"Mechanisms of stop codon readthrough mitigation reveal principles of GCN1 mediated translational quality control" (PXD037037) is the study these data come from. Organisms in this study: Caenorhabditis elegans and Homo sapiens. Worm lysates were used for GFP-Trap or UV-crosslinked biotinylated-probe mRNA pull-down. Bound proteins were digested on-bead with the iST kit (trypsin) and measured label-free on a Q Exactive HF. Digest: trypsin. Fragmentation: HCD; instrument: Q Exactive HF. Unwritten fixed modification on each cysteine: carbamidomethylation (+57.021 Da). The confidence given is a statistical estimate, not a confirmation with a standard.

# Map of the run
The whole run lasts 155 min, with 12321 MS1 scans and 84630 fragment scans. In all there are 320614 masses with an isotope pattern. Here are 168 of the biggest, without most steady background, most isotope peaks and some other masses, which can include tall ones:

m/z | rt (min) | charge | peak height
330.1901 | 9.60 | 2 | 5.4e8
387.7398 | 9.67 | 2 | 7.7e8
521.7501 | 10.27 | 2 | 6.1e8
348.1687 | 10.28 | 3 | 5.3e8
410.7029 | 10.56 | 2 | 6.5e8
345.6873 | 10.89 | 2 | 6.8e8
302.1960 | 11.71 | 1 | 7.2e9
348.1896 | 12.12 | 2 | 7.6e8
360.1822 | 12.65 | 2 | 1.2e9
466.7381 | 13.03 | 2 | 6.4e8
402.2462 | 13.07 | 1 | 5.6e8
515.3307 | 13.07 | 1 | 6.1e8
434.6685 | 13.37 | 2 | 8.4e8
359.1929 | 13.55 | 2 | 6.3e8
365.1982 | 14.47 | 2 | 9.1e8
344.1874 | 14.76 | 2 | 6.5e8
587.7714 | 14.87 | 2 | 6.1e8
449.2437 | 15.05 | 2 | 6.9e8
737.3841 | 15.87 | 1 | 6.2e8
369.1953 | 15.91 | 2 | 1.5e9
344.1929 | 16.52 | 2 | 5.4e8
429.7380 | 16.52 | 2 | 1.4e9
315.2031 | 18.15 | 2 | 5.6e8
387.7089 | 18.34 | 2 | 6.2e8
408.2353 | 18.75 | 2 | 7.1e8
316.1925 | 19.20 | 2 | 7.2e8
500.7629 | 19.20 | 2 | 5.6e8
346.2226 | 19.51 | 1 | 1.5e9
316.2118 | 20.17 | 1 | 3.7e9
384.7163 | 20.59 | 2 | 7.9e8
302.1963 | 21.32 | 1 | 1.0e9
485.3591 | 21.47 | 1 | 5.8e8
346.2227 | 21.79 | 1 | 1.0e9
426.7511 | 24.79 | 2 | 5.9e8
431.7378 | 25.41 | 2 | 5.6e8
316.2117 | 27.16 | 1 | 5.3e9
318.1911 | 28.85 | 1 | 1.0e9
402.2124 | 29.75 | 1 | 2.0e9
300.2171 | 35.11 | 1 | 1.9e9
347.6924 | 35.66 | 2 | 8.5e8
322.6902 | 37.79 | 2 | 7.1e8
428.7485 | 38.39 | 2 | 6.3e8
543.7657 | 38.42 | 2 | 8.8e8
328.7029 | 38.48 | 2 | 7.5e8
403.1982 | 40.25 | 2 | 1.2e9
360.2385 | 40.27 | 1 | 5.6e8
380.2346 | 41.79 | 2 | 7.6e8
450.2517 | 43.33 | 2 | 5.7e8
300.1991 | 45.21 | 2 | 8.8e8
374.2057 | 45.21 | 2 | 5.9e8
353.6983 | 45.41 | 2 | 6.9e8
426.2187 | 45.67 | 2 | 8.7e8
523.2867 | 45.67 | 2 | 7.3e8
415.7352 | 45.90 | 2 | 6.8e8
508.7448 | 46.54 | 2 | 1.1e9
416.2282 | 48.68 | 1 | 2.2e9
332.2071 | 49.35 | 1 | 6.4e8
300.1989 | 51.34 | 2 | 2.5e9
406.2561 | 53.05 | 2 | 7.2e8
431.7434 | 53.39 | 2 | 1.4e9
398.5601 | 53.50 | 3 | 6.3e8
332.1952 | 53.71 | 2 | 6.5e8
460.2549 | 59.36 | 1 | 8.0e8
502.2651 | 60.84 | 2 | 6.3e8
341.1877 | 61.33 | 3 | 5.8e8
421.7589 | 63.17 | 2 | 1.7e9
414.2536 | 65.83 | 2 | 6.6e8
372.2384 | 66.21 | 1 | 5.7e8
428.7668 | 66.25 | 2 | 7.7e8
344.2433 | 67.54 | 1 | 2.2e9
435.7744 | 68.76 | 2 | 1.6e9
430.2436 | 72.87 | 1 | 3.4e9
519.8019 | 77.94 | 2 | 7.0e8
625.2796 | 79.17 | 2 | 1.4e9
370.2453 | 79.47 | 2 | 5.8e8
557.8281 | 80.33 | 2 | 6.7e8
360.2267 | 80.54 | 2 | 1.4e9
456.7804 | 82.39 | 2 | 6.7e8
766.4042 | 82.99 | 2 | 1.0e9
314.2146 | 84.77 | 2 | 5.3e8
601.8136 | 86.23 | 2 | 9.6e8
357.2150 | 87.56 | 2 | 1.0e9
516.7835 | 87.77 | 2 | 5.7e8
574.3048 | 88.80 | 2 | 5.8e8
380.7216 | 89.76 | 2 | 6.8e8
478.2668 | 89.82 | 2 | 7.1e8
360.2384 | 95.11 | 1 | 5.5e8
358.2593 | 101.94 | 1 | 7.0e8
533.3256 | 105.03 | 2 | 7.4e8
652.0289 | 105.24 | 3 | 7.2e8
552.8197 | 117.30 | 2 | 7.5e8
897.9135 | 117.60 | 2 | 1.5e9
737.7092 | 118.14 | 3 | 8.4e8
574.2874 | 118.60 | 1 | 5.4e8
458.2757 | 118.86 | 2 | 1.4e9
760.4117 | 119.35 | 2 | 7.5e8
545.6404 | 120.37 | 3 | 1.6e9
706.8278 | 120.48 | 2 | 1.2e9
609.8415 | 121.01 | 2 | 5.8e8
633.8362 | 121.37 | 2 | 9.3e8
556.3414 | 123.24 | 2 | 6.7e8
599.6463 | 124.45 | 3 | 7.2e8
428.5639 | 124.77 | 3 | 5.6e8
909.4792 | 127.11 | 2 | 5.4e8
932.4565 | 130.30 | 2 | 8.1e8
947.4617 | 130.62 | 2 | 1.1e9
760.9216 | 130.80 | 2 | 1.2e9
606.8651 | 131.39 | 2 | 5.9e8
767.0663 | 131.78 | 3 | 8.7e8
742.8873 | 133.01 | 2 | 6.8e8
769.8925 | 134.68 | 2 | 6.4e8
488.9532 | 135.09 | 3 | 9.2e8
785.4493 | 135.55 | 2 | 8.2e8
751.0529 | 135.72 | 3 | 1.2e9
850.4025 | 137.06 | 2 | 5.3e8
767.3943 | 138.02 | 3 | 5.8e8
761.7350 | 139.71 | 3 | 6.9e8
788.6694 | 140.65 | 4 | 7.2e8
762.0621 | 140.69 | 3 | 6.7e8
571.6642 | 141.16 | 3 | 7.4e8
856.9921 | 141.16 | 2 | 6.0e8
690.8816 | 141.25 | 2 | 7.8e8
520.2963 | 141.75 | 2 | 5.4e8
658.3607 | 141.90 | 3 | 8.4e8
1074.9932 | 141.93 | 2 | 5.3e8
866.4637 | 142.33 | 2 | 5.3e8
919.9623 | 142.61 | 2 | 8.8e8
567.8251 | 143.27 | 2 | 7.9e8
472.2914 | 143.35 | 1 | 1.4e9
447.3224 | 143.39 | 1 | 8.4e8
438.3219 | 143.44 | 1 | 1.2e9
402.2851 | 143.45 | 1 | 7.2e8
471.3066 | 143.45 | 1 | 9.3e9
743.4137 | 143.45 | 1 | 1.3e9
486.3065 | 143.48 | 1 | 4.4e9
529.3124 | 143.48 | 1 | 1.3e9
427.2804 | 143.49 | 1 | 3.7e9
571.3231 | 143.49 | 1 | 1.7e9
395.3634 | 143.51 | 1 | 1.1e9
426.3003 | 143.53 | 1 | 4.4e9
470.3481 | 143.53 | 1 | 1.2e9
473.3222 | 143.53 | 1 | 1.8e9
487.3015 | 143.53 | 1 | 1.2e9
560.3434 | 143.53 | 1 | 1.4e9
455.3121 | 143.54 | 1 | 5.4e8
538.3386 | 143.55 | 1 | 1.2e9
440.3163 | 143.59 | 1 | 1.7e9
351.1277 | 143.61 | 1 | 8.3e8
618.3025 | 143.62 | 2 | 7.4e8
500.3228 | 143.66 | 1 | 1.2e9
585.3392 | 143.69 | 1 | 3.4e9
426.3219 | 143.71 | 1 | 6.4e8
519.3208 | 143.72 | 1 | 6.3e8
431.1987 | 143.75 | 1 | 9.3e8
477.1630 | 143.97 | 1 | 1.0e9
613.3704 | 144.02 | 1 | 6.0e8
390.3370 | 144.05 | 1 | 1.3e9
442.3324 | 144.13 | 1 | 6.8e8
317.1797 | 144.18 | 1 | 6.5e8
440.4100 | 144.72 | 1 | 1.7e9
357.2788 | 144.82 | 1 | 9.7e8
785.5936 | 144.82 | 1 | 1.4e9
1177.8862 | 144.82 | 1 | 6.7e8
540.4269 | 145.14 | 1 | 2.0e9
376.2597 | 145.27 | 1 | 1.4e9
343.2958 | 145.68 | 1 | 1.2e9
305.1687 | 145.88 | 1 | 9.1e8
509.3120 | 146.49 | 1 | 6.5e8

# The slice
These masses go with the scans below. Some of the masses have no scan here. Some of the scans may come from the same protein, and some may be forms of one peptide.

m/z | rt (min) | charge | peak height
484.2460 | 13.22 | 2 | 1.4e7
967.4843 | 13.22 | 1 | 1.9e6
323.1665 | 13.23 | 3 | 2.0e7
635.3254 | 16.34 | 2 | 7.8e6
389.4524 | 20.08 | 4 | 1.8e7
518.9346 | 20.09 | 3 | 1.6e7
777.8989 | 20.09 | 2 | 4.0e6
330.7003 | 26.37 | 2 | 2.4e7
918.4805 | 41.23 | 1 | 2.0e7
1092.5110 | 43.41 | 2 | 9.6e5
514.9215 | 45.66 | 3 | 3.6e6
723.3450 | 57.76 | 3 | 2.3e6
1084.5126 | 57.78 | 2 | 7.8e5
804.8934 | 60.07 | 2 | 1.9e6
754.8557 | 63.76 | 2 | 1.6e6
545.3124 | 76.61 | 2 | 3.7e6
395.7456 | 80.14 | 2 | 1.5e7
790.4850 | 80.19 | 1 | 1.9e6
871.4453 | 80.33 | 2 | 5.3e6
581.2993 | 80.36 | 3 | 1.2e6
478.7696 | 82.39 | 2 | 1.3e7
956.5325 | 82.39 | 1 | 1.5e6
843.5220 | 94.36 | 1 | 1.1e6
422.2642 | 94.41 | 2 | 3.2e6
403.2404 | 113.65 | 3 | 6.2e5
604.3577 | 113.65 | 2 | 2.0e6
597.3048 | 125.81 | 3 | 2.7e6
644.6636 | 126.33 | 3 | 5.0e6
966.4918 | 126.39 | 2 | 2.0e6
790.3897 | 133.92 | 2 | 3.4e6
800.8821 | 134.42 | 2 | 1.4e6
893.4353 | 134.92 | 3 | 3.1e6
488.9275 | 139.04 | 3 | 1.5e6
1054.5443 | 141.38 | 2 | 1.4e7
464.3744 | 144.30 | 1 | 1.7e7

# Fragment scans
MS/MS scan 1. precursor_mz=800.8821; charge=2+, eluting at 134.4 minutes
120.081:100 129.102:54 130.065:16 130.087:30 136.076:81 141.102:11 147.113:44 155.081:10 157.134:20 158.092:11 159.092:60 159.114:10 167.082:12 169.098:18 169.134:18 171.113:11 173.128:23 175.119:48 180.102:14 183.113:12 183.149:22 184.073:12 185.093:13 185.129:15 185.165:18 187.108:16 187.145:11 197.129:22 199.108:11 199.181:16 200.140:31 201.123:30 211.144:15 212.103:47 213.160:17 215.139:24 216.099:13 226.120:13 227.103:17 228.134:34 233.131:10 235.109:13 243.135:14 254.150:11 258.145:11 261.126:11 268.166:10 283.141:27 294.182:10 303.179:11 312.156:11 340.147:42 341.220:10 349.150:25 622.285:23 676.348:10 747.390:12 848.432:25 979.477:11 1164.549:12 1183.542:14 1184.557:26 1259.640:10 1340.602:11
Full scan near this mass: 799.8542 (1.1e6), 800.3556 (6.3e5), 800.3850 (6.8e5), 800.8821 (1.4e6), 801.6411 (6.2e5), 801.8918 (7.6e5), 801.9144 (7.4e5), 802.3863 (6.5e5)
Peak annotations:
mz,ion
129.102,y1-H2O
130.087,y1-NH3
147.113,y1
312.156,a3
340.147,b3
622.285,b6
676.348,y6
747.390,y7
848.432,y8
979.477,y9
1164.549,y11
Match: (-17.03)-QDLPNAMTAAELTDK, probability 99%
Protein: ADP-ribosylation factor (arf-5, G5EFK4)

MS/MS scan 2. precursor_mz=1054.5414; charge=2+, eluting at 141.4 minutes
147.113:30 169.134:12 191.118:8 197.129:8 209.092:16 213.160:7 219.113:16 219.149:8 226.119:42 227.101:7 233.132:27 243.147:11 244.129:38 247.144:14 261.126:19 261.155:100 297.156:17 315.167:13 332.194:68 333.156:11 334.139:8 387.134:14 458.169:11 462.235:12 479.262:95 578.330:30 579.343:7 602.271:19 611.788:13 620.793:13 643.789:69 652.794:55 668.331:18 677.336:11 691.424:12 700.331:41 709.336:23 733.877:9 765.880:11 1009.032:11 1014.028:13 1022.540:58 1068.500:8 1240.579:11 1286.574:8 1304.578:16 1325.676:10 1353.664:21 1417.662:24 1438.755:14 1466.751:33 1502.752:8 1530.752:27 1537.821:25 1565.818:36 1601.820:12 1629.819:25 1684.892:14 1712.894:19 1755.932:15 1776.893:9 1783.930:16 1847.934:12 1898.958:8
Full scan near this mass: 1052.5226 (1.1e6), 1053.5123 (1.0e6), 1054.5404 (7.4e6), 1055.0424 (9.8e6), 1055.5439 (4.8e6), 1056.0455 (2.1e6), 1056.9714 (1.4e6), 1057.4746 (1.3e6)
Peak annotations:
mz,ion
147.113,y1
191.118,int(FA-CO)
197.129,b2-CH4SO
213.160,int(LV)
219.113,int(FA)
219.149,int(VF-CO)
233.132,a2
243.147,y2-H2O
244.129,y2-NH3
247.144,int(VF)
261.126,b2
261.155,y2
315.167,y3-NH3
332.194,y3
333.156,int(FAN)
462.235,y4-NH3
479.262,y4
578.330,y5
602.271,b10²⁺
643.789,b11-H2O²⁺
652.794,b11²⁺
700.331,b12-H2O²⁺
709.336,b12²⁺
765.880,b13²⁺
1022.540,prec-CH4SO²⁺
1068.500,b9-CH4SO
1240.579,b11-CH4SO
1286.574,b11-H2O
1304.578,b11
1353.664,b12-CH4SO
1417.662,b12
1466.751,b13-CH4SO
1502.752,a13
1530.752,b13
1565.818,b14-CH4SO
1601.820,a14
1629.819,b14
1712.894,b15-CH4SO
1776.893,b15
1783.930,b16-CH4SO
1847.934,b16
Match: M(+15.99)LNEDELRDATLLVFANK, probability 99%
Protein: ADP-ribosylation factor (arf-5, G5EFK4)

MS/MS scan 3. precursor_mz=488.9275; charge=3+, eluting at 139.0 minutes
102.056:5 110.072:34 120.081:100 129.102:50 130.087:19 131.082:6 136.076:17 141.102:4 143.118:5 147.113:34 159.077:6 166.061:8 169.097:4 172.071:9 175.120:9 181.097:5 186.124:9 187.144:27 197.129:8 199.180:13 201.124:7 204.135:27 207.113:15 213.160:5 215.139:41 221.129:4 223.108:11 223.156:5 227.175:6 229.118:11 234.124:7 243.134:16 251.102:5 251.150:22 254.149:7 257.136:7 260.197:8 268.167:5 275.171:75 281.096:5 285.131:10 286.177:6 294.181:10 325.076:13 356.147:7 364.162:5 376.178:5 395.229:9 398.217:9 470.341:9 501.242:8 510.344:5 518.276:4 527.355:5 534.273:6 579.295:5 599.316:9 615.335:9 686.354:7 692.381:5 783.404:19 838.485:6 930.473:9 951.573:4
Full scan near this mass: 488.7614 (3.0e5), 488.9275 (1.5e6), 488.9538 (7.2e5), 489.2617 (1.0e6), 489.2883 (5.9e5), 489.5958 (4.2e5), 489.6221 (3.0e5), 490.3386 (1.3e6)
Peak annotations:
mz,ion
110.072,immonium H
120.081,immonium F
129.102,y1-H2O
130.087,y1-NH3
147.113,y1
172.071,b2
294.181,y2
395.229,y3
398.217,int(IHF)
518.276,b5-NH3
534.273,y9²⁺
599.316,y5
686.354,y6
783.404,y7
930.473,y8
Match: NGLIHFPSGFTFK, probability 99%
Protein: BTB domain-containing protein (CELE_T05E12.3, Q9XUR6)

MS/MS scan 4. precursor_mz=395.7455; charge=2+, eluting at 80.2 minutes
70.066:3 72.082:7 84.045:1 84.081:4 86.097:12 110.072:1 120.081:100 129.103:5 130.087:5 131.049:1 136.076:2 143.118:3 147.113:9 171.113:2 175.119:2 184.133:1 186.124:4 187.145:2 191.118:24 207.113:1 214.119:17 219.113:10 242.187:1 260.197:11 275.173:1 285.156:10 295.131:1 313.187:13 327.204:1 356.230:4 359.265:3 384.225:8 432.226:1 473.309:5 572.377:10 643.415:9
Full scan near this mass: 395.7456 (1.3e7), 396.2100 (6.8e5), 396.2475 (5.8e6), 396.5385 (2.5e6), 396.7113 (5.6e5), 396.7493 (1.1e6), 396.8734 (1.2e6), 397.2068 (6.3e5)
Peak annotations:
mz,ion
72.082,immonium V
84.081,immonium K-NH3
86.097,immonium L/I
120.081,immonium F
129.103,y1-H2O
130.087,y1-NH3
143.118,int(AV-CO)
147.113,y1
171.113,int(AV)
186.124,int(VN-CO)
191.118,a2
214.119,int(VN)
219.113,b2
242.187,y2-H2O
260.197,y2
285.156,int(AVN)
313.187,int(VNV)
327.204,int(NVI)
359.265,y3
384.225,int(AVNV)
432.226,b4
473.309,y4
572.377,y5
643.415,y6
Match: FAVNVIK, probability 99%
Protein: Short/branched chain specific acyl-CoA dehydrogenase, mitochondrial (acdh-3, O44549)

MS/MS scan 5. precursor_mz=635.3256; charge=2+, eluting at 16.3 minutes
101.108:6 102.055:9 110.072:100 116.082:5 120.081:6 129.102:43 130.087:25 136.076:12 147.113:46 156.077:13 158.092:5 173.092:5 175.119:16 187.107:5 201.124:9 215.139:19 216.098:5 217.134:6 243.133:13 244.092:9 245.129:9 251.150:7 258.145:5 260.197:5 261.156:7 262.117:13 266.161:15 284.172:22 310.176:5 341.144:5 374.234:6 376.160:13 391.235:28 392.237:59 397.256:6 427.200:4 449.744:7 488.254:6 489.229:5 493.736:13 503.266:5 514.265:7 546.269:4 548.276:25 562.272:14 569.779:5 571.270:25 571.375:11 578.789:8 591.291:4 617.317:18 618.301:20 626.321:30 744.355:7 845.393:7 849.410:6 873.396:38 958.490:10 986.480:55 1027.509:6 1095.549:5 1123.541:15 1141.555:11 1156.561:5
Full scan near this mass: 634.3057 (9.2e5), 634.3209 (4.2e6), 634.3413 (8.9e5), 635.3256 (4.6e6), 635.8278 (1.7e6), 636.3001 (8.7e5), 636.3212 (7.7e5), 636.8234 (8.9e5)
Peak annotations:
mz,ion
101.108,immonium K
102.055,immonium E
110.072,immonium H
129.102,y1-H2O
130.087,y1-NH3
147.113,y1
215.139,a2
243.133,b2
251.150,int(LH)
266.161,y2-H2O
284.172,y2
397.256,y3
449.744,y7²⁺
493.736,b8²⁺
514.265,y8²⁺
562.272,b9²⁺
569.779,y9-H2O²⁺
578.789,y9²⁺
626.321,prec-H2O²⁺
744.355,b6
873.396,b7
958.490,a8
986.480,b8
1027.509,y8
1095.549,a9
1123.541,b9
1156.561,y9
Match: IEESREELHK, probability 99%
Protein: ADP-ribosylation factor (arf-5, G5EFK4)

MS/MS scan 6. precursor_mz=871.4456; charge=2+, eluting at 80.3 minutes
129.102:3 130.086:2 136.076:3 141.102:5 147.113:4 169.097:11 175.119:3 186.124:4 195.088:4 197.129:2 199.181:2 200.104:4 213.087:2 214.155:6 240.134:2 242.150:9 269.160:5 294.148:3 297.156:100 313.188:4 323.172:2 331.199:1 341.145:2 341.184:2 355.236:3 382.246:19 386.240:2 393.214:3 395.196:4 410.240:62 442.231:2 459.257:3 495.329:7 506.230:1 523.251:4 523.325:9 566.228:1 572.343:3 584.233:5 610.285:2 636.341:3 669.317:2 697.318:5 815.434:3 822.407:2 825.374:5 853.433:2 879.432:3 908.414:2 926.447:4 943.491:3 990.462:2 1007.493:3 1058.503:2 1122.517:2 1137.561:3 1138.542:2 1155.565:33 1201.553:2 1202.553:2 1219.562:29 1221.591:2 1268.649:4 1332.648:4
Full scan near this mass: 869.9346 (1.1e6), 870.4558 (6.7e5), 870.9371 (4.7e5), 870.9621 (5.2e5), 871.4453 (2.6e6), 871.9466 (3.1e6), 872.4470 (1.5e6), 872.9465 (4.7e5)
Peak annotations:
mz,ion
129.102,y1-H2O
130.086,y1-NH3
141.102,a2
147.113,y1
169.097,b2
200.104,int(AQ)
213.087,int(PD)
214.155,int(QI-CO)
242.150,int(QI)
269.160,a3
294.148,y2
297.156,b3
313.188,int(AQI)
331.199,y3-CH4SO
341.145,int(PDQ)
355.236,int(QII)
382.246,a4
393.214,b4-NH3
395.196,y3
410.240,b4
459.257,y4-CH4SO
495.329,a5
506.230,y4-NH3
523.251,y4
523.325,b5
572.343,y5-CH4SO
584.233,int(PDQGGE)
610.285,y11²⁺
636.341,y5
822.407,y7
879.432,y8
943.491,y9-CH4SO
990.462,y9-NH3
1007.493,y9
1122.517,y10
1155.565,y11-CH4SO
1201.553,y11-H2O
1202.553,y11-H2O+i
1219.562,y11
1268.649,y12-CH4SO
1332.648,y12
Match: PAQIIPDQGGEIQTM(+15.99)K, probability 99%
Protein: WD_REPEATS_REGION domain-containing protein (pwp-1, Q9NAQ2)

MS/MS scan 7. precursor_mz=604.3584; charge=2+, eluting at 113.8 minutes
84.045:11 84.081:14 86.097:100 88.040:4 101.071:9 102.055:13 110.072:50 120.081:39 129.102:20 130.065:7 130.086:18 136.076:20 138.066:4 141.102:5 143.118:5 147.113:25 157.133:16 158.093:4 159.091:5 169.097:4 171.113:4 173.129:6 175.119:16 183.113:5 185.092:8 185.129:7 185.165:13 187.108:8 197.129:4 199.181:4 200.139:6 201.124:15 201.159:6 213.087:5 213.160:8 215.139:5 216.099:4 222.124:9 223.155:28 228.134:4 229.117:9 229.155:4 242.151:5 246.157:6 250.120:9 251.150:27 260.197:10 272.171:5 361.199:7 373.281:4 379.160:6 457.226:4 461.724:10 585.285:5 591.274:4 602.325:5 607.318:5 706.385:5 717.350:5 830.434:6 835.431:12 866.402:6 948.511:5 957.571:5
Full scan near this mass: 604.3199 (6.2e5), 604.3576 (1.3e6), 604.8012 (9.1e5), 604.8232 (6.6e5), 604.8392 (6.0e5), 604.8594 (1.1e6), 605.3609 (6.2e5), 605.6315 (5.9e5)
Peak annotations:
mz,ion
84.045,immonium E-H2O
84.081,immonium K-NH3
86.097,immonium L/I
88.040,immonium D
101.071,immonium Q
102.055,immonium E
110.072,immonium H
129.102,y1-H2O
130.086,y1-NH3
147.113,y1
201.124,int(ID-CO)
223.155,a2
229.117,int(ID)
242.151,int(LQ)
251.150,b2
260.197,y2
361.199,b3-H2O
373.281,y3
457.226,int(IDVE)
607.318,b5
706.385,b6
835.431,b7
948.511,b8
Match: HLQIDVELLK, probability 99%
Protein: Probable S-adenosylmethionine synthase 3 (sams-3, P50305)

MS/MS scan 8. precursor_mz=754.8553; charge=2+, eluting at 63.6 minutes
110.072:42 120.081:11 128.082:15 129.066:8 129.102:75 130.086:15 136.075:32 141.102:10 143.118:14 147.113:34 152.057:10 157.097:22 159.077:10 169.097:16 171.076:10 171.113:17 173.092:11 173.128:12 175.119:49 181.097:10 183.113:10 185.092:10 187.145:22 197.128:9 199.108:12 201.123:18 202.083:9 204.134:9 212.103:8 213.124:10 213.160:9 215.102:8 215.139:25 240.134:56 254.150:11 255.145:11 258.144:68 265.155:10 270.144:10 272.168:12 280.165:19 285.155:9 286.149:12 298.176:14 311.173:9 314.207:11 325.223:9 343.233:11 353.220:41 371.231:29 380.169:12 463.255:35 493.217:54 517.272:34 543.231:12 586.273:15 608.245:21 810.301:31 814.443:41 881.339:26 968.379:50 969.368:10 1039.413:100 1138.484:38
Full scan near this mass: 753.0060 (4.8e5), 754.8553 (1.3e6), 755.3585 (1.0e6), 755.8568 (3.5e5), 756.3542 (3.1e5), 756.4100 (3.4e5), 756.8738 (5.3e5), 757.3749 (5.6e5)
Peak annotations:
mz,ion
129.102,a2
143.118,int(VA-CO)
157.097,b2
159.077,int(AS)
171.113,int(VA)
173.128,int(VT-CO)
175.119,y1
183.113,int(VT-H2O)
187.145,int(TL-CO)
197.128,int(TL-H2O)
201.123,int(VT)
213.160,int(LV)
215.139,int(TL)
240.134,b3-H2O
258.144,b3
314.207,int(VTL)
343.233,a4
353.220,b4-H2O
371.231,b4
493.217,y4
608.245,y5
810.301,y7
881.339,y8
968.379,y9
1039.413,y10
1138.484,y11
Match: GVTLVASASDDGTCR, probability 99%
Protein: U5 small nuclear ribonucleoprotein 40 kDa protein (snrp-40.1, Q19211)

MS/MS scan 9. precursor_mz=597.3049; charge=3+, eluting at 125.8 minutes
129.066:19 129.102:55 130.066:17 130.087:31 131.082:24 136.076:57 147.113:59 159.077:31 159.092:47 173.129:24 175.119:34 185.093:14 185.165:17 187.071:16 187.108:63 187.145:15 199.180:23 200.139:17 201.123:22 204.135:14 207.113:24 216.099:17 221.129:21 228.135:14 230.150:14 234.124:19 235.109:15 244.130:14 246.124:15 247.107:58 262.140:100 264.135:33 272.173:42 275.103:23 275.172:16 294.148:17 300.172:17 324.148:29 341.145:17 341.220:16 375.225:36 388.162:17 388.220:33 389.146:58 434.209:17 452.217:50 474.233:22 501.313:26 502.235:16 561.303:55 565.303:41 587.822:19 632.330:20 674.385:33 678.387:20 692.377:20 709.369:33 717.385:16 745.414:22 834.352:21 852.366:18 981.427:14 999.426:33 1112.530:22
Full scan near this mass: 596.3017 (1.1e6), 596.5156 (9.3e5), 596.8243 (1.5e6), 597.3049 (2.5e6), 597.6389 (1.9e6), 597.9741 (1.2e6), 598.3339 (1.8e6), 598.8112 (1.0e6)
Peak annotations:
mz,ion
129.102,y1-H2O
130.087,y1-NH3
147.113,y1
159.092,immonium W
230.150,y2-CH4SO
294.148,y2
324.148,b2
341.145,int(PNE)
388.220,y4-CH4SO
434.209,y4-H2O
452.217,y4
565.303,y5
678.387,y6
834.352,b7-H2O
852.366,b7
981.427,b8-H2O
999.426,b8
1112.530,b9
Match: WHPNESTFLLLGTM(+15.99)K, probability 99%
Protein: WD_REPEATS_REGION domain-containing protein (pwp-1, Q9NAQ2)

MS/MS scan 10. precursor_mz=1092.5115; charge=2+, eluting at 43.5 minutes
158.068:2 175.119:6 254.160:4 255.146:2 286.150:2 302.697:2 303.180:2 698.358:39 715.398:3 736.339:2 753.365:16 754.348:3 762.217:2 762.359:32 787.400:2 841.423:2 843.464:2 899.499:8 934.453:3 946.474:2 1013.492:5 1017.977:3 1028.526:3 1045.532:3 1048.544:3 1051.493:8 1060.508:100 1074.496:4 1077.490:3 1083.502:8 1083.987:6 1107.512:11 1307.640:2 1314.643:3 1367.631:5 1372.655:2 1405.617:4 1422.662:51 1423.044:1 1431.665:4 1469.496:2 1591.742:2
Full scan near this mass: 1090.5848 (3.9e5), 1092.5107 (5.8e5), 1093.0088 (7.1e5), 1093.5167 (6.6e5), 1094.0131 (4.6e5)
Peak annotations:
mz,ion
175.119,y1
254.160,b2
286.150,y2-NH3
303.180,y2
698.358,y6-CH4SO
736.339,b8-NH3
753.365,b8
762.359,y6
1060.508,prec-CH4SO²⁺
1077.490,y9
1083.502,prec-H2O²⁺
1083.987,prec-NH3²⁺
1107.512,b12
1307.640,b14
1405.617,b15-NH3
1422.662,b15
1431.665,y13
Match: RPAAAGNDAAPDVTDPSQM(+15.99)QR, probability 90%
Protein: Mitochondrial import receptor subunit TOM20 homolog (tomm-20, Q19766)

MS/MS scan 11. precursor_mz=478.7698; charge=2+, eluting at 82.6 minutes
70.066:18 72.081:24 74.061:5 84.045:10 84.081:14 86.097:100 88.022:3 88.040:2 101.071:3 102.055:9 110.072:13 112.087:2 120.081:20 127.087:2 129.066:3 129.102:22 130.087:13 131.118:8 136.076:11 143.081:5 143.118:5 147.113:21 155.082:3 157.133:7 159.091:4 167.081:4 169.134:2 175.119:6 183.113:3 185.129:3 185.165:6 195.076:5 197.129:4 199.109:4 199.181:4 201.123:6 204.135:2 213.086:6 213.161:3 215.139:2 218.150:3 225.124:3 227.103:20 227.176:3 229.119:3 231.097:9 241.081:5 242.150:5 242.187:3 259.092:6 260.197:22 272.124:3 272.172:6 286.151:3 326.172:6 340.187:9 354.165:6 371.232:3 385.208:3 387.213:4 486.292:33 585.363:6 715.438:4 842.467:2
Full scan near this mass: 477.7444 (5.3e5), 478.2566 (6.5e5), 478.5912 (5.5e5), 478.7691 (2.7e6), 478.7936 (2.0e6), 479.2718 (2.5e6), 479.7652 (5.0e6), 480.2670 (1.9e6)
Peak annotations:
mz,ion
70.066,immonium P
72.081,immonium V
84.045,immonium E-H2O
84.081,immonium K-NH3
86.097,immonium L/I
102.055,a1
129.102,y1-H2O
130.087,y1-NH3
147.113,y1
169.134,int(VP-CO)
185.165,int(IV-CO)
197.129,int(VP)
199.109,int(PE-CO)
213.161,int(IV)
227.103,int(PE)
231.097,a2
241.081,b2-H2O
242.187,y2-H2O
259.092,b2
260.197,y2
326.172,int(VPE)
340.187,int(PEL)
354.165,b3-H2O
371.232,y3-H2O
486.292,y4
585.363,y5
Match: EEIVPELK, probability 95%
Protein: DUF148 domain-containing protein (CELE_K02B7.3, O45637)

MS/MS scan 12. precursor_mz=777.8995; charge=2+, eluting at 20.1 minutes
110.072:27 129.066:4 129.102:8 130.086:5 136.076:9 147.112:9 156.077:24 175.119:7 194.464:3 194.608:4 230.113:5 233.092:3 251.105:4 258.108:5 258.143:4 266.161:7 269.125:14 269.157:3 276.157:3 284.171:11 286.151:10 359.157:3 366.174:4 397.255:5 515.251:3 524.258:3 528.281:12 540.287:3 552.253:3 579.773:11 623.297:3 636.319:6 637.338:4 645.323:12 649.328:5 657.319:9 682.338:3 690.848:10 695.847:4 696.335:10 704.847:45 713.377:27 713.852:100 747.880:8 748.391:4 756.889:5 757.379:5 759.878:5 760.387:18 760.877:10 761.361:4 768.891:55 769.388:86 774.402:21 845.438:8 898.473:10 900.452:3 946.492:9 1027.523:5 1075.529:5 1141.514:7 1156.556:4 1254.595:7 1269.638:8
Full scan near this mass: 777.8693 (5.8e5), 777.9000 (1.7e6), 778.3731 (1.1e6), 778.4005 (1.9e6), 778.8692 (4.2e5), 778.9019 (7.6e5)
Relative to scan 5, the neutral mass is about 285.15 Da heavier. Recurring here: scan 5's y1, y2, y3, y8 and y9. Shifted by that mass, divided by the ion's charge: scan 5's b2 to 528.281 (b4 here), b8²⁺ to 636.319 (b10²⁺ here), b9²⁺ to 704.847 (b11²⁺ here).
Peak annotations:
mz,ion
110.072,immonium H
129.102,y1-H2O
130.086,y1-NH3
147.112,y1
266.161,y2-H2O
269.125,b2-NH3
284.171,y2
286.151,b2
397.255,y3
515.251,b8²⁺
528.281,b4
579.773,b9²⁺
636.319,b10²⁺
657.319,b5
695.847,b11-H2O²⁺
696.335,b11-NH3²⁺
704.847,b11²⁺
713.377,y11²⁺
768.891,prec-H2O²⁺
769.388,prec-NH3²⁺
898.473,y7
900.452,b7
1027.523,y8
1141.514,b9-NH3
1156.556,y9
1254.595,b10-NH3
1269.638,y10
Match: ERIEESREELHK, probability 99%
Protein: ADP-ribosylation factor (arf-5, G5EFK4)

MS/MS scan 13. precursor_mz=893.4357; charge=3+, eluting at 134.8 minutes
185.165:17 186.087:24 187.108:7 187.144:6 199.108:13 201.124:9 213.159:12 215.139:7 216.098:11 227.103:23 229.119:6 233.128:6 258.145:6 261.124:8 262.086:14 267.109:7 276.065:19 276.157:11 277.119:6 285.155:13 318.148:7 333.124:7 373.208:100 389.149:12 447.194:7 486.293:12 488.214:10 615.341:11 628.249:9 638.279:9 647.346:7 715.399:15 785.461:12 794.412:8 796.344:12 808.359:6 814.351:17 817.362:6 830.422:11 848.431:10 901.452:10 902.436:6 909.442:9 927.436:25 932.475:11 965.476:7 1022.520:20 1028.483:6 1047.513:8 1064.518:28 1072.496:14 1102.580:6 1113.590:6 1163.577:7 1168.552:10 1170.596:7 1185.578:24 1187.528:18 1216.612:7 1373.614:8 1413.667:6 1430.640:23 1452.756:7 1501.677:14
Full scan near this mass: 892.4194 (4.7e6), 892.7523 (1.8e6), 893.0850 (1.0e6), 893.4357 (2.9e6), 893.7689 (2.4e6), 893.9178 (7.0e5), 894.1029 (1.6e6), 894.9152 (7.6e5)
Peak annotations:
mz,ion
187.108,y3²⁺
216.098,b2
258.145,y2-H2O
276.157,y2
285.155,int(NGL)
318.148,int(GLM(+15.99))
373.208,y3
447.194,int(M(+15.99)GIE)
486.293,y4
615.341,y5
628.249,b5
796.344,b7-H2O
808.359,b15-H2O²⁺
814.351,b7
817.362,b15²⁺
927.436,b8
932.475,y8
1028.483,b9
1102.580,y10
1168.552,b11-H2O
1216.612,y11
Match: SQM(+15.99)HQSVITGTFENGLM(+15.99)GIEIPEK, probability 99%
Protein: Short/branched chain specific acyl-CoA dehydrogenase, mitochondrial (acdh-3, O44549)

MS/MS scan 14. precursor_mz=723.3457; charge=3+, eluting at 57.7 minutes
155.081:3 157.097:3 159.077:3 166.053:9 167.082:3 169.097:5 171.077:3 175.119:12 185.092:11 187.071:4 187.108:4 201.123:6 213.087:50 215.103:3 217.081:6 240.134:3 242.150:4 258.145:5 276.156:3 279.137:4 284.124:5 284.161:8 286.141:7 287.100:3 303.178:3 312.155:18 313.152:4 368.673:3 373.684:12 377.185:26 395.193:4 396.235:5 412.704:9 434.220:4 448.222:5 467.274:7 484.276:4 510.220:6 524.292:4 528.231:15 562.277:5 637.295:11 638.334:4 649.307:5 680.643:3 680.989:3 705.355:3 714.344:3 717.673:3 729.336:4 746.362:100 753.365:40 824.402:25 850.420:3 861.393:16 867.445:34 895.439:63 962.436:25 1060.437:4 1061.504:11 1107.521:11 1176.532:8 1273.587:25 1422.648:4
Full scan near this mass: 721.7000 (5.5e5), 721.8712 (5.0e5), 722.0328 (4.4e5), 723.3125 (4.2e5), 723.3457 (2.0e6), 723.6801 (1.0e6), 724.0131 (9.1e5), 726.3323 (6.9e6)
Compared with scan 10, the neutral mass is about 15.99 Da lighter. The peaks in common include that scan's b8, b12, b15, y1 and y2. Moved by the same mass: that scan's y6 to 746.362, y9 to 1061.504.
Peak annotations:
mz,ion
157.097,int(PS-CO)
159.077,int(DA-CO)
167.082,int(PS-H2O)
169.097,int(PA)
175.119,y1
185.092,int(PS)
187.071,int(DA)
187.108,int(DV-CO)
201.123,int(VT)
213.087,int(PD)
215.103,int(DV)
217.081,int(TD)
240.134,int(PAA)
284.124,int(APD)
287.100,int(GND)
303.178,y2
312.155,int(PDV)
313.152,int(PSQ)
368.673,b8-NH3²⁺
373.684,y6²⁺
377.185,b8²⁺
396.235,b4
412.704,b9²⁺
434.220,y3
448.222,b10²⁺
467.274,b5
524.292,b6
528.231,int(PDVTD)
562.277,y4
637.295,y11²⁺
638.334,b7
649.307,y5
717.673,prec-NH3³⁺
729.336,y6-NH3
746.362,y6
753.365,b8
824.402,b9
861.393,y7
867.445,a10
895.439,b10
962.436,y8
1061.504,y9
1107.521,b12
1176.532,y10
1273.587,y11
1422.648,b15
Match: RPAAAGNDAAPDVTDPSQMQR, probability 99%
Protein: Mitochondrial import receptor subunit TOM20 homolog (tomm-20, Q19766)

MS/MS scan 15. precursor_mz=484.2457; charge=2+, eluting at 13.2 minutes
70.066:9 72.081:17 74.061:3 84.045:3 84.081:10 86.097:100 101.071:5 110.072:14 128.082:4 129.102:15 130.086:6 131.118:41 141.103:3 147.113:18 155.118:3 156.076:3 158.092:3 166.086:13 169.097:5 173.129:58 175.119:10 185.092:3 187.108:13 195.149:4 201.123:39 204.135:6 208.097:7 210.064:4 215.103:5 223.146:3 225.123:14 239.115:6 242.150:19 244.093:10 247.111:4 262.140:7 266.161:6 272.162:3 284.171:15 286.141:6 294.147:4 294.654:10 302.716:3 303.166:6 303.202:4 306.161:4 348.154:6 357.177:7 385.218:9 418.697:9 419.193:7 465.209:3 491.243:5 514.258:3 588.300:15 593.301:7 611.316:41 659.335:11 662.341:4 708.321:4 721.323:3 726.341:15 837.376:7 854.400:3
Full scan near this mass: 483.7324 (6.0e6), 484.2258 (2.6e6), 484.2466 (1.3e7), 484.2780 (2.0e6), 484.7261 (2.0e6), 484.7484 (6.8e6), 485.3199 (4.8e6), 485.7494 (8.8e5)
Peak annotations:
mz,ion
70.066,immonium P
74.061,immonium T
84.045,immonium E-H2O
84.081,immonium K-NH3
86.097,immonium L/I
101.071,immonium Q
110.072,immonium H
129.102,y1-H2O
130.086,y1-NH3
147.113,y1
225.123,b2-NH3
239.115,int(TH)
242.150,b2
244.093,int(QD)
266.161,y2-H2O
284.171,y2
306.161,y5²⁺
357.177,b3
385.218,y3
418.697,y7-H2O²⁺
419.193,y7-NH3²⁺
465.209,int(PETH)
514.258,y4
593.301,y5-H2O
611.316,y5
726.341,y6
837.376,y7-NH3
854.400,y7
Match: LQDPETHK, probability 99%
Protein: DUF148 domain-containing protein (CELE_K02B7.3, O45637)

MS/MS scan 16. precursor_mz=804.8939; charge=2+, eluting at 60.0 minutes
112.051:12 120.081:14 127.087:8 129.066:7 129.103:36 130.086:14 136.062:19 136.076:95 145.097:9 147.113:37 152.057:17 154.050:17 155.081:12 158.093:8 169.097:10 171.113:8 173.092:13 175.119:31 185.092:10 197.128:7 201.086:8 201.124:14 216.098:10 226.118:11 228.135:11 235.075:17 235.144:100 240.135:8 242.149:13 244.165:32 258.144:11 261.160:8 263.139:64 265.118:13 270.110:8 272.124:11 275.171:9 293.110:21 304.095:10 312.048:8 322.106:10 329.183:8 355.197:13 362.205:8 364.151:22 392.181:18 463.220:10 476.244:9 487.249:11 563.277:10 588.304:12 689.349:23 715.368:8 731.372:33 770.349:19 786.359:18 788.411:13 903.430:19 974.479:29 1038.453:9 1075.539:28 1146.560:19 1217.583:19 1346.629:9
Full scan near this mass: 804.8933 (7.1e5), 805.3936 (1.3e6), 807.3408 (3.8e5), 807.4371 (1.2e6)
Peak annotations:
mz,ion
129.103,y1-H2O
130.086,y1-NH3
136.076,immonium Y
145.097,int(AT-CO)
147.113,y1
155.081,int(AT-H2O)
173.092,int(AT)
201.086,int(EA)
201.124,int(VT)
216.098,int(TN)
235.144,a2
244.165,y2
263.139,b2
265.118,int(YE-CO)
272.124,int(EAA)
293.110,int(YE)
355.197,y3-H2O
364.151,int(YEA)
392.181,b3
463.220,b4
487.249,y4
588.304,y5
689.349,y6
788.411,y7
903.430,y8
974.479,y9
1075.539,y10
1146.560,y11
1217.583,y12
1346.629,y13
Match: VYEAATADVTTNEPK, probability 99%
Protein: DUF148 domain-containing protein (CELE_K02B7.3, O45637)

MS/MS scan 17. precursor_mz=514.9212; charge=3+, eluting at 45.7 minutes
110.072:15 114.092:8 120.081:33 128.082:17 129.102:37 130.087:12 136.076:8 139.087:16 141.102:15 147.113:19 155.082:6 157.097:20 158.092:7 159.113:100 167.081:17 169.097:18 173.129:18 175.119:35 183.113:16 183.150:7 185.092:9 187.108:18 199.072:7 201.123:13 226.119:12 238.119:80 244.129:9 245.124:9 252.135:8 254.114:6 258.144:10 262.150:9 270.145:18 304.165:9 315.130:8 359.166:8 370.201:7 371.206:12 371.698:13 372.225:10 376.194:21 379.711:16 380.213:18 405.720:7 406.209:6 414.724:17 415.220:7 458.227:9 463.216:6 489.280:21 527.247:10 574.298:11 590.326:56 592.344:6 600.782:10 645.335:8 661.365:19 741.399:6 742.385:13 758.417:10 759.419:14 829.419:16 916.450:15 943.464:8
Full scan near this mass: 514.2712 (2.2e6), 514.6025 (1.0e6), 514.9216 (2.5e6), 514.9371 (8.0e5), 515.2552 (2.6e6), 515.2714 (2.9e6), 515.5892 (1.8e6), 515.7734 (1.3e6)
Peak annotations:
mz,ion
110.072,immonium H
120.081,immonium F
129.102,y1-H2O
130.087,y1-NH3
147.113,y1
159.113,a2
169.097,b2-H2O
187.108,b2
226.119,b3-H2O
244.129,b3
258.144,y2-H2O
304.165,int(GVF)
463.216,y7²⁺
527.247,y9²⁺
600.782,y10²⁺
Match: SVGVFAGHNHNFEK, probability 90%
Protein: U5 small nuclear ribonucleoprotein 40 kDa protein (snrp-40.1, Q19211)

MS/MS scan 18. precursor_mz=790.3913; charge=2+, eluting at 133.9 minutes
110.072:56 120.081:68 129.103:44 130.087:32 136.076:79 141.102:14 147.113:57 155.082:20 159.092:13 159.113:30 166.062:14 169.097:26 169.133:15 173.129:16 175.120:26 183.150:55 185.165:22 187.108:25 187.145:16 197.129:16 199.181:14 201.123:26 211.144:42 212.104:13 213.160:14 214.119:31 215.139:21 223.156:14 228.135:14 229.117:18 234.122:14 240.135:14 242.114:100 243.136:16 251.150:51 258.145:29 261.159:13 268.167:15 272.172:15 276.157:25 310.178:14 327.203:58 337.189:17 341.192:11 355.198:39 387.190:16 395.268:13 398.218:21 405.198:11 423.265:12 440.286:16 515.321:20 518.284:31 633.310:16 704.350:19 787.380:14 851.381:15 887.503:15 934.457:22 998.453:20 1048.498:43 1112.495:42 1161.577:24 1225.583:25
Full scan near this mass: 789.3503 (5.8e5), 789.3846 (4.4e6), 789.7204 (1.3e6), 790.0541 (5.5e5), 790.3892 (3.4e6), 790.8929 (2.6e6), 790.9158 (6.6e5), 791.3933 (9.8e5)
Peak annotations:
mz,ion
120.081,immonium F
129.103,y1-H2O
130.087,y1-NH3
147.113,y1
214.119,a3
242.114,b3
258.145,y2-H2O
268.167,int(GPL)
276.157,y2
327.203,a4
337.189,b4-H2O
355.198,b4
387.190,y3-H2O
405.198,y3
518.284,y4
633.310,y5
704.350,y6
787.380,y7-CH4SO
851.381,y7
934.457,y8-CH4SO
998.453,y8
1048.498,y9-CH4SO
1112.495,y9
1161.577,y10-CH4SO
1225.583,y10
Match: SGPLLNFM(+15.99)ADLEEK, probability 99%
Protein: BTB domain-containing protein (CELE_T05E12.3, Q9XUR6)

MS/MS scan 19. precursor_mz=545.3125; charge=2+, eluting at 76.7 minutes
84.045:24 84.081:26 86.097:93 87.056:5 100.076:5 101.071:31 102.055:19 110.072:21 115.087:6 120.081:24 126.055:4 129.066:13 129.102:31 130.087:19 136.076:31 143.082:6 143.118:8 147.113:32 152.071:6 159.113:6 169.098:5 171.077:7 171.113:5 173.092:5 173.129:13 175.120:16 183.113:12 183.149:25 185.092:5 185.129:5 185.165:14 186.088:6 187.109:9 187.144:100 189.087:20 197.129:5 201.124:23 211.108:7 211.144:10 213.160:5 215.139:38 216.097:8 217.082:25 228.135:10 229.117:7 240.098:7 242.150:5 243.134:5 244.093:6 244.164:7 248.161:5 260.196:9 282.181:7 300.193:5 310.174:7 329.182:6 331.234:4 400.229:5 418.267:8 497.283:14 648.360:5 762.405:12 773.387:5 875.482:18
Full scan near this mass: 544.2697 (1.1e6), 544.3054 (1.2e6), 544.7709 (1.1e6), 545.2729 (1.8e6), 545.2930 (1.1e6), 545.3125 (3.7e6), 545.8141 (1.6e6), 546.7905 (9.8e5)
Peak annotations:
mz,ion
84.045,immonium E-H2O
84.081,immonium K-NH3
86.097,immonium L/I
87.056,immonium N
102.055,immonium E
129.102,y1-H2O
130.087,y1-NH3
147.113,y1
187.144,a2
197.129,b2-H2O
215.139,b2
260.196,y2
329.182,int(LNT)
331.234,y3
418.267,y4
648.360,y6
762.405,y7
875.482,y8
Match: TLLNTESALK, probability 99%
Protein: BTB domain-containing protein (CELE_T05E12.3, Q9XUR6)

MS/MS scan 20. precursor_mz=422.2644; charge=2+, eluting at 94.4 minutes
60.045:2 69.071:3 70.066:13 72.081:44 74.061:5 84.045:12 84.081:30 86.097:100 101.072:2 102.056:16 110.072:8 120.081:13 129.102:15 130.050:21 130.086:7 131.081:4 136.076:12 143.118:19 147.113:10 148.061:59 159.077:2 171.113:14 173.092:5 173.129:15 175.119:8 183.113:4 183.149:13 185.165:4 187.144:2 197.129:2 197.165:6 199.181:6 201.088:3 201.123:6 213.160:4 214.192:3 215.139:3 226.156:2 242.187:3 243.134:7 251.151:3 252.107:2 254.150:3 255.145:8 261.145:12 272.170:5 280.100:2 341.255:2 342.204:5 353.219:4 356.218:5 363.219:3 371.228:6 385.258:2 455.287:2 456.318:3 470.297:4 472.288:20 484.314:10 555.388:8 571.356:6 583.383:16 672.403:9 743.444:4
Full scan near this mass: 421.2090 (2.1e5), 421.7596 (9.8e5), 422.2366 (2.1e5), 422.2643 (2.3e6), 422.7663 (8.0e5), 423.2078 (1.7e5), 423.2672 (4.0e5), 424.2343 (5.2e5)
Peak annotations:
mz,ion
72.081,immonium V
84.045,immonium E-H2O
84.081,immonium K-NH3
86.097,immonium L/I
102.056,immonium E
130.050,y1-H2O
148.061,y1
185.165,int(IV-CO)
213.160,int(IV)
214.192,a2
242.187,b2
243.134,y2-H2O
261.145,y2
342.204,y3-H2O
353.219,b3-H2O
356.218,int(LEI)
371.228,b3
455.287,y4-H2O
456.318,a4
484.314,b4
555.388,a5
583.383,b5
Match: KLEIVIE, probability 98%
Protein: BTB domain-containing protein (CELE_T05E12.3, Q9XUR6)
Another precursor seems to contribute: VATVSLPR (2+, m/z 421.76): b2 171.113, y1 175.119, y2 272.170, y3 385.258, y4 472.288, y5 571.356, y6 672.403, y7 743.444

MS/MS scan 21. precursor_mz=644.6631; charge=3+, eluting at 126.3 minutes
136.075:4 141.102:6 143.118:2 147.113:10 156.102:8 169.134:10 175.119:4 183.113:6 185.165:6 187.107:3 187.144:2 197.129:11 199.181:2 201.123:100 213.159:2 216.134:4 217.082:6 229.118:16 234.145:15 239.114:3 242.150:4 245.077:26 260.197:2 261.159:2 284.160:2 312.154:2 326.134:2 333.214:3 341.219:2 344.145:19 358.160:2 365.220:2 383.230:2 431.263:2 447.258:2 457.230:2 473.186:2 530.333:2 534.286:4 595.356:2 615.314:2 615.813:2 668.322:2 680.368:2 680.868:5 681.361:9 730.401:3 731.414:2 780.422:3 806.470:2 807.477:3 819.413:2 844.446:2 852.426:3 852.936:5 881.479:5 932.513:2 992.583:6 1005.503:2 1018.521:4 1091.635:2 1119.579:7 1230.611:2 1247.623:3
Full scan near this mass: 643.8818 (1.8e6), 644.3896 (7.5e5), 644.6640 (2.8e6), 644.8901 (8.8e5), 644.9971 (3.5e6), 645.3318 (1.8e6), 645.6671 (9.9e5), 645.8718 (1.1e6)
Peak annotations:
mz,ion
147.113,y1
185.165,int(VL-CO)
187.107,int(VS)
201.123,a2
213.159,int(VL)
216.134,y2-H2O
217.082,int(DE-CO)
229.118,b2
234.145,y2
239.114,int(TH)
242.150,int(LQ)
245.077,int(DE)
326.134,b3-H2O
333.214,y3
341.219,int(VLQ)
344.145,b3
358.160,int(IDE)
447.258,y4
457.230,int(IDEV)
473.186,b4
534.286,y5
615.314,y11-H2O²⁺
615.813,y11-NH3²⁺
680.868,y12²⁺
681.361,y6
730.401,y13²⁺
780.422,y7
852.426,y15²⁺
881.479,y8
1018.521,y9
1119.579,y10
1230.611,y11-NH3
1247.623,y11
Match: DIDEVLQTHTVFSNVSK, probability 99%
Protein: Ribosome maturation protein SBDS (sbds-1, Q23202)

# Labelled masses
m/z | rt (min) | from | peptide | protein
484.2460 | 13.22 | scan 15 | LQDPETHK | DUF148 domain-containing protein (O45637)
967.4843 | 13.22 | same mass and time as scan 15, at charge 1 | LQDPETHK | DUF148 domain-containing protein (O45637)
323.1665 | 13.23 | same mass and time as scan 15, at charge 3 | LQDPETHK | DUF148 domain-containing protein (O45637)
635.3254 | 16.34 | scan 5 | IEESREELHK | arf-5
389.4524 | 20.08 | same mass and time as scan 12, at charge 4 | ERIEESREELHK | arf-5
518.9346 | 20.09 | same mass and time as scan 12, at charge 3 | ERIEESREELHK | arf-5
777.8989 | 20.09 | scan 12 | ERIEESREELHK | arf-5
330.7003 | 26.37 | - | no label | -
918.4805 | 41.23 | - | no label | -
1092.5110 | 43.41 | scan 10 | RPAAAGNDAAPDVTDPSQM(+15.99)QR | tomm-20
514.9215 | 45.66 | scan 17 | SVGVFAGHNHNFEK | snrp-40.1
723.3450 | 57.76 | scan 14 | RPAAAGNDAAPDVTDPSQMQR | tomm-20
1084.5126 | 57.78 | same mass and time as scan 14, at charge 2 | RPAAAGNDAAPDVTDPSQMQR | tomm-20
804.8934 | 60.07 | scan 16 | VYEAATADVTTNEPK | DUF148 domain-containing protein (O45637)
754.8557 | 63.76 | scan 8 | GVTLVASASDDGTCR | snrp-40.1
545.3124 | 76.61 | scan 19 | TLLNTESALK | BTB domain-containing protein (Q9XUR6)
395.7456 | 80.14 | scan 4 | FAVNVIK | acdh-3
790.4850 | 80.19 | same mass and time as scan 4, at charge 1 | FAVNVIK | acdh-3
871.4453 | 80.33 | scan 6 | PAQIIPDQGGEIQTM(+15.99)K | pwp-1
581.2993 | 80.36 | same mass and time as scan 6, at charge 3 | PAQIIPDQGGEIQTM(+15.99)K | pwp-1
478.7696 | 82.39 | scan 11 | EEIVPELK | DUF148 domain-containing protein (O45637)
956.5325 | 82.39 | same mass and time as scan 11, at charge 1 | EEIVPELK | DUF148 domain-containing protein (O45637)
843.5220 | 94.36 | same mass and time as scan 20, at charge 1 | KLEIVIE | BTB domain-containing protein (Q9XUR6)
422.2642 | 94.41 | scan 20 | KLEIVIE | BTB domain-containing protein (Q9XUR6)
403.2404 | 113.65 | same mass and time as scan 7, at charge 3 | HLQIDVELLK | sams-3
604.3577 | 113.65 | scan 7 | HLQIDVELLK | sams-3
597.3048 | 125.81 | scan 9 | WHPNESTFLLLGTM(+15.99)K | pwp-1
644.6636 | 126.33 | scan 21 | DIDEVLQTHTVFSNVSK | sbds-1
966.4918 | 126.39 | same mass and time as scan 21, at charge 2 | DIDEVLQTHTVFSNVSK | sbds-1
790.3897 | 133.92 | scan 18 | SGPLLNFM(+15.99)ADLEEK | BTB domain-containing protein (Q9XUR6)
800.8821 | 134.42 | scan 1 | (-17.03)-QDLPNAMTAAELTDK | arf-5
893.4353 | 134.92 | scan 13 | SQM(+15.99)HQSVITGTFENGLM(+15.99)GIEIPEK | acdh-3
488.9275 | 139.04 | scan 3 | NGLIHFPSGFTFK | BTB domain-containing protein (Q9XUR6)
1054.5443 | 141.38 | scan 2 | M(+15.99)LNEDELRDATLLVFANK | arf-5
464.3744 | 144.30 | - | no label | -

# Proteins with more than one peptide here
- Scans 1, 2, 5 and 12: 4 peptides of ADP-ribosylation factor (arf-5, G5EFK4). These scans cover residues 98-142 of its 180 residues.
- Scans 3, 18, 19 and 20: 4 peptides of BTB domain-containing protein (CELE_T05E12.3, Q9XUR6). These scans cover residues 37-46, 170-182, 228-241 and 255-261 of its 261 residues.
- Scans 4 and 13: 2 peptides of Short/branched chain specific acyl-CoA dehydrogenase, mitochondrial (acdh-3, O44549). These scans cover residues 54-60 and 70-93 of its 419 residues.
- Scans 6 and 9: 2 peptides of WD_REPEATS_REGION domain-containing protein (pwp-1, Q9NAQ2). These scans cover residues 281-311 of its 467 residues.
- Scans 8 and 17: 2 peptides of U5 small nuclear ribonucleoprotein 40 kDa protein (snrp-40.1, Q19211). These scans cover residues 135-149 and 245-258 of its 331 residues.
- Scans 11, 15 and 16: 3 peptides of DUF148 domain-containing protein (CELE_K02B7.3, O45637). These scans cover residues 60-67, 86-93 and 95-109 of its 119 residues.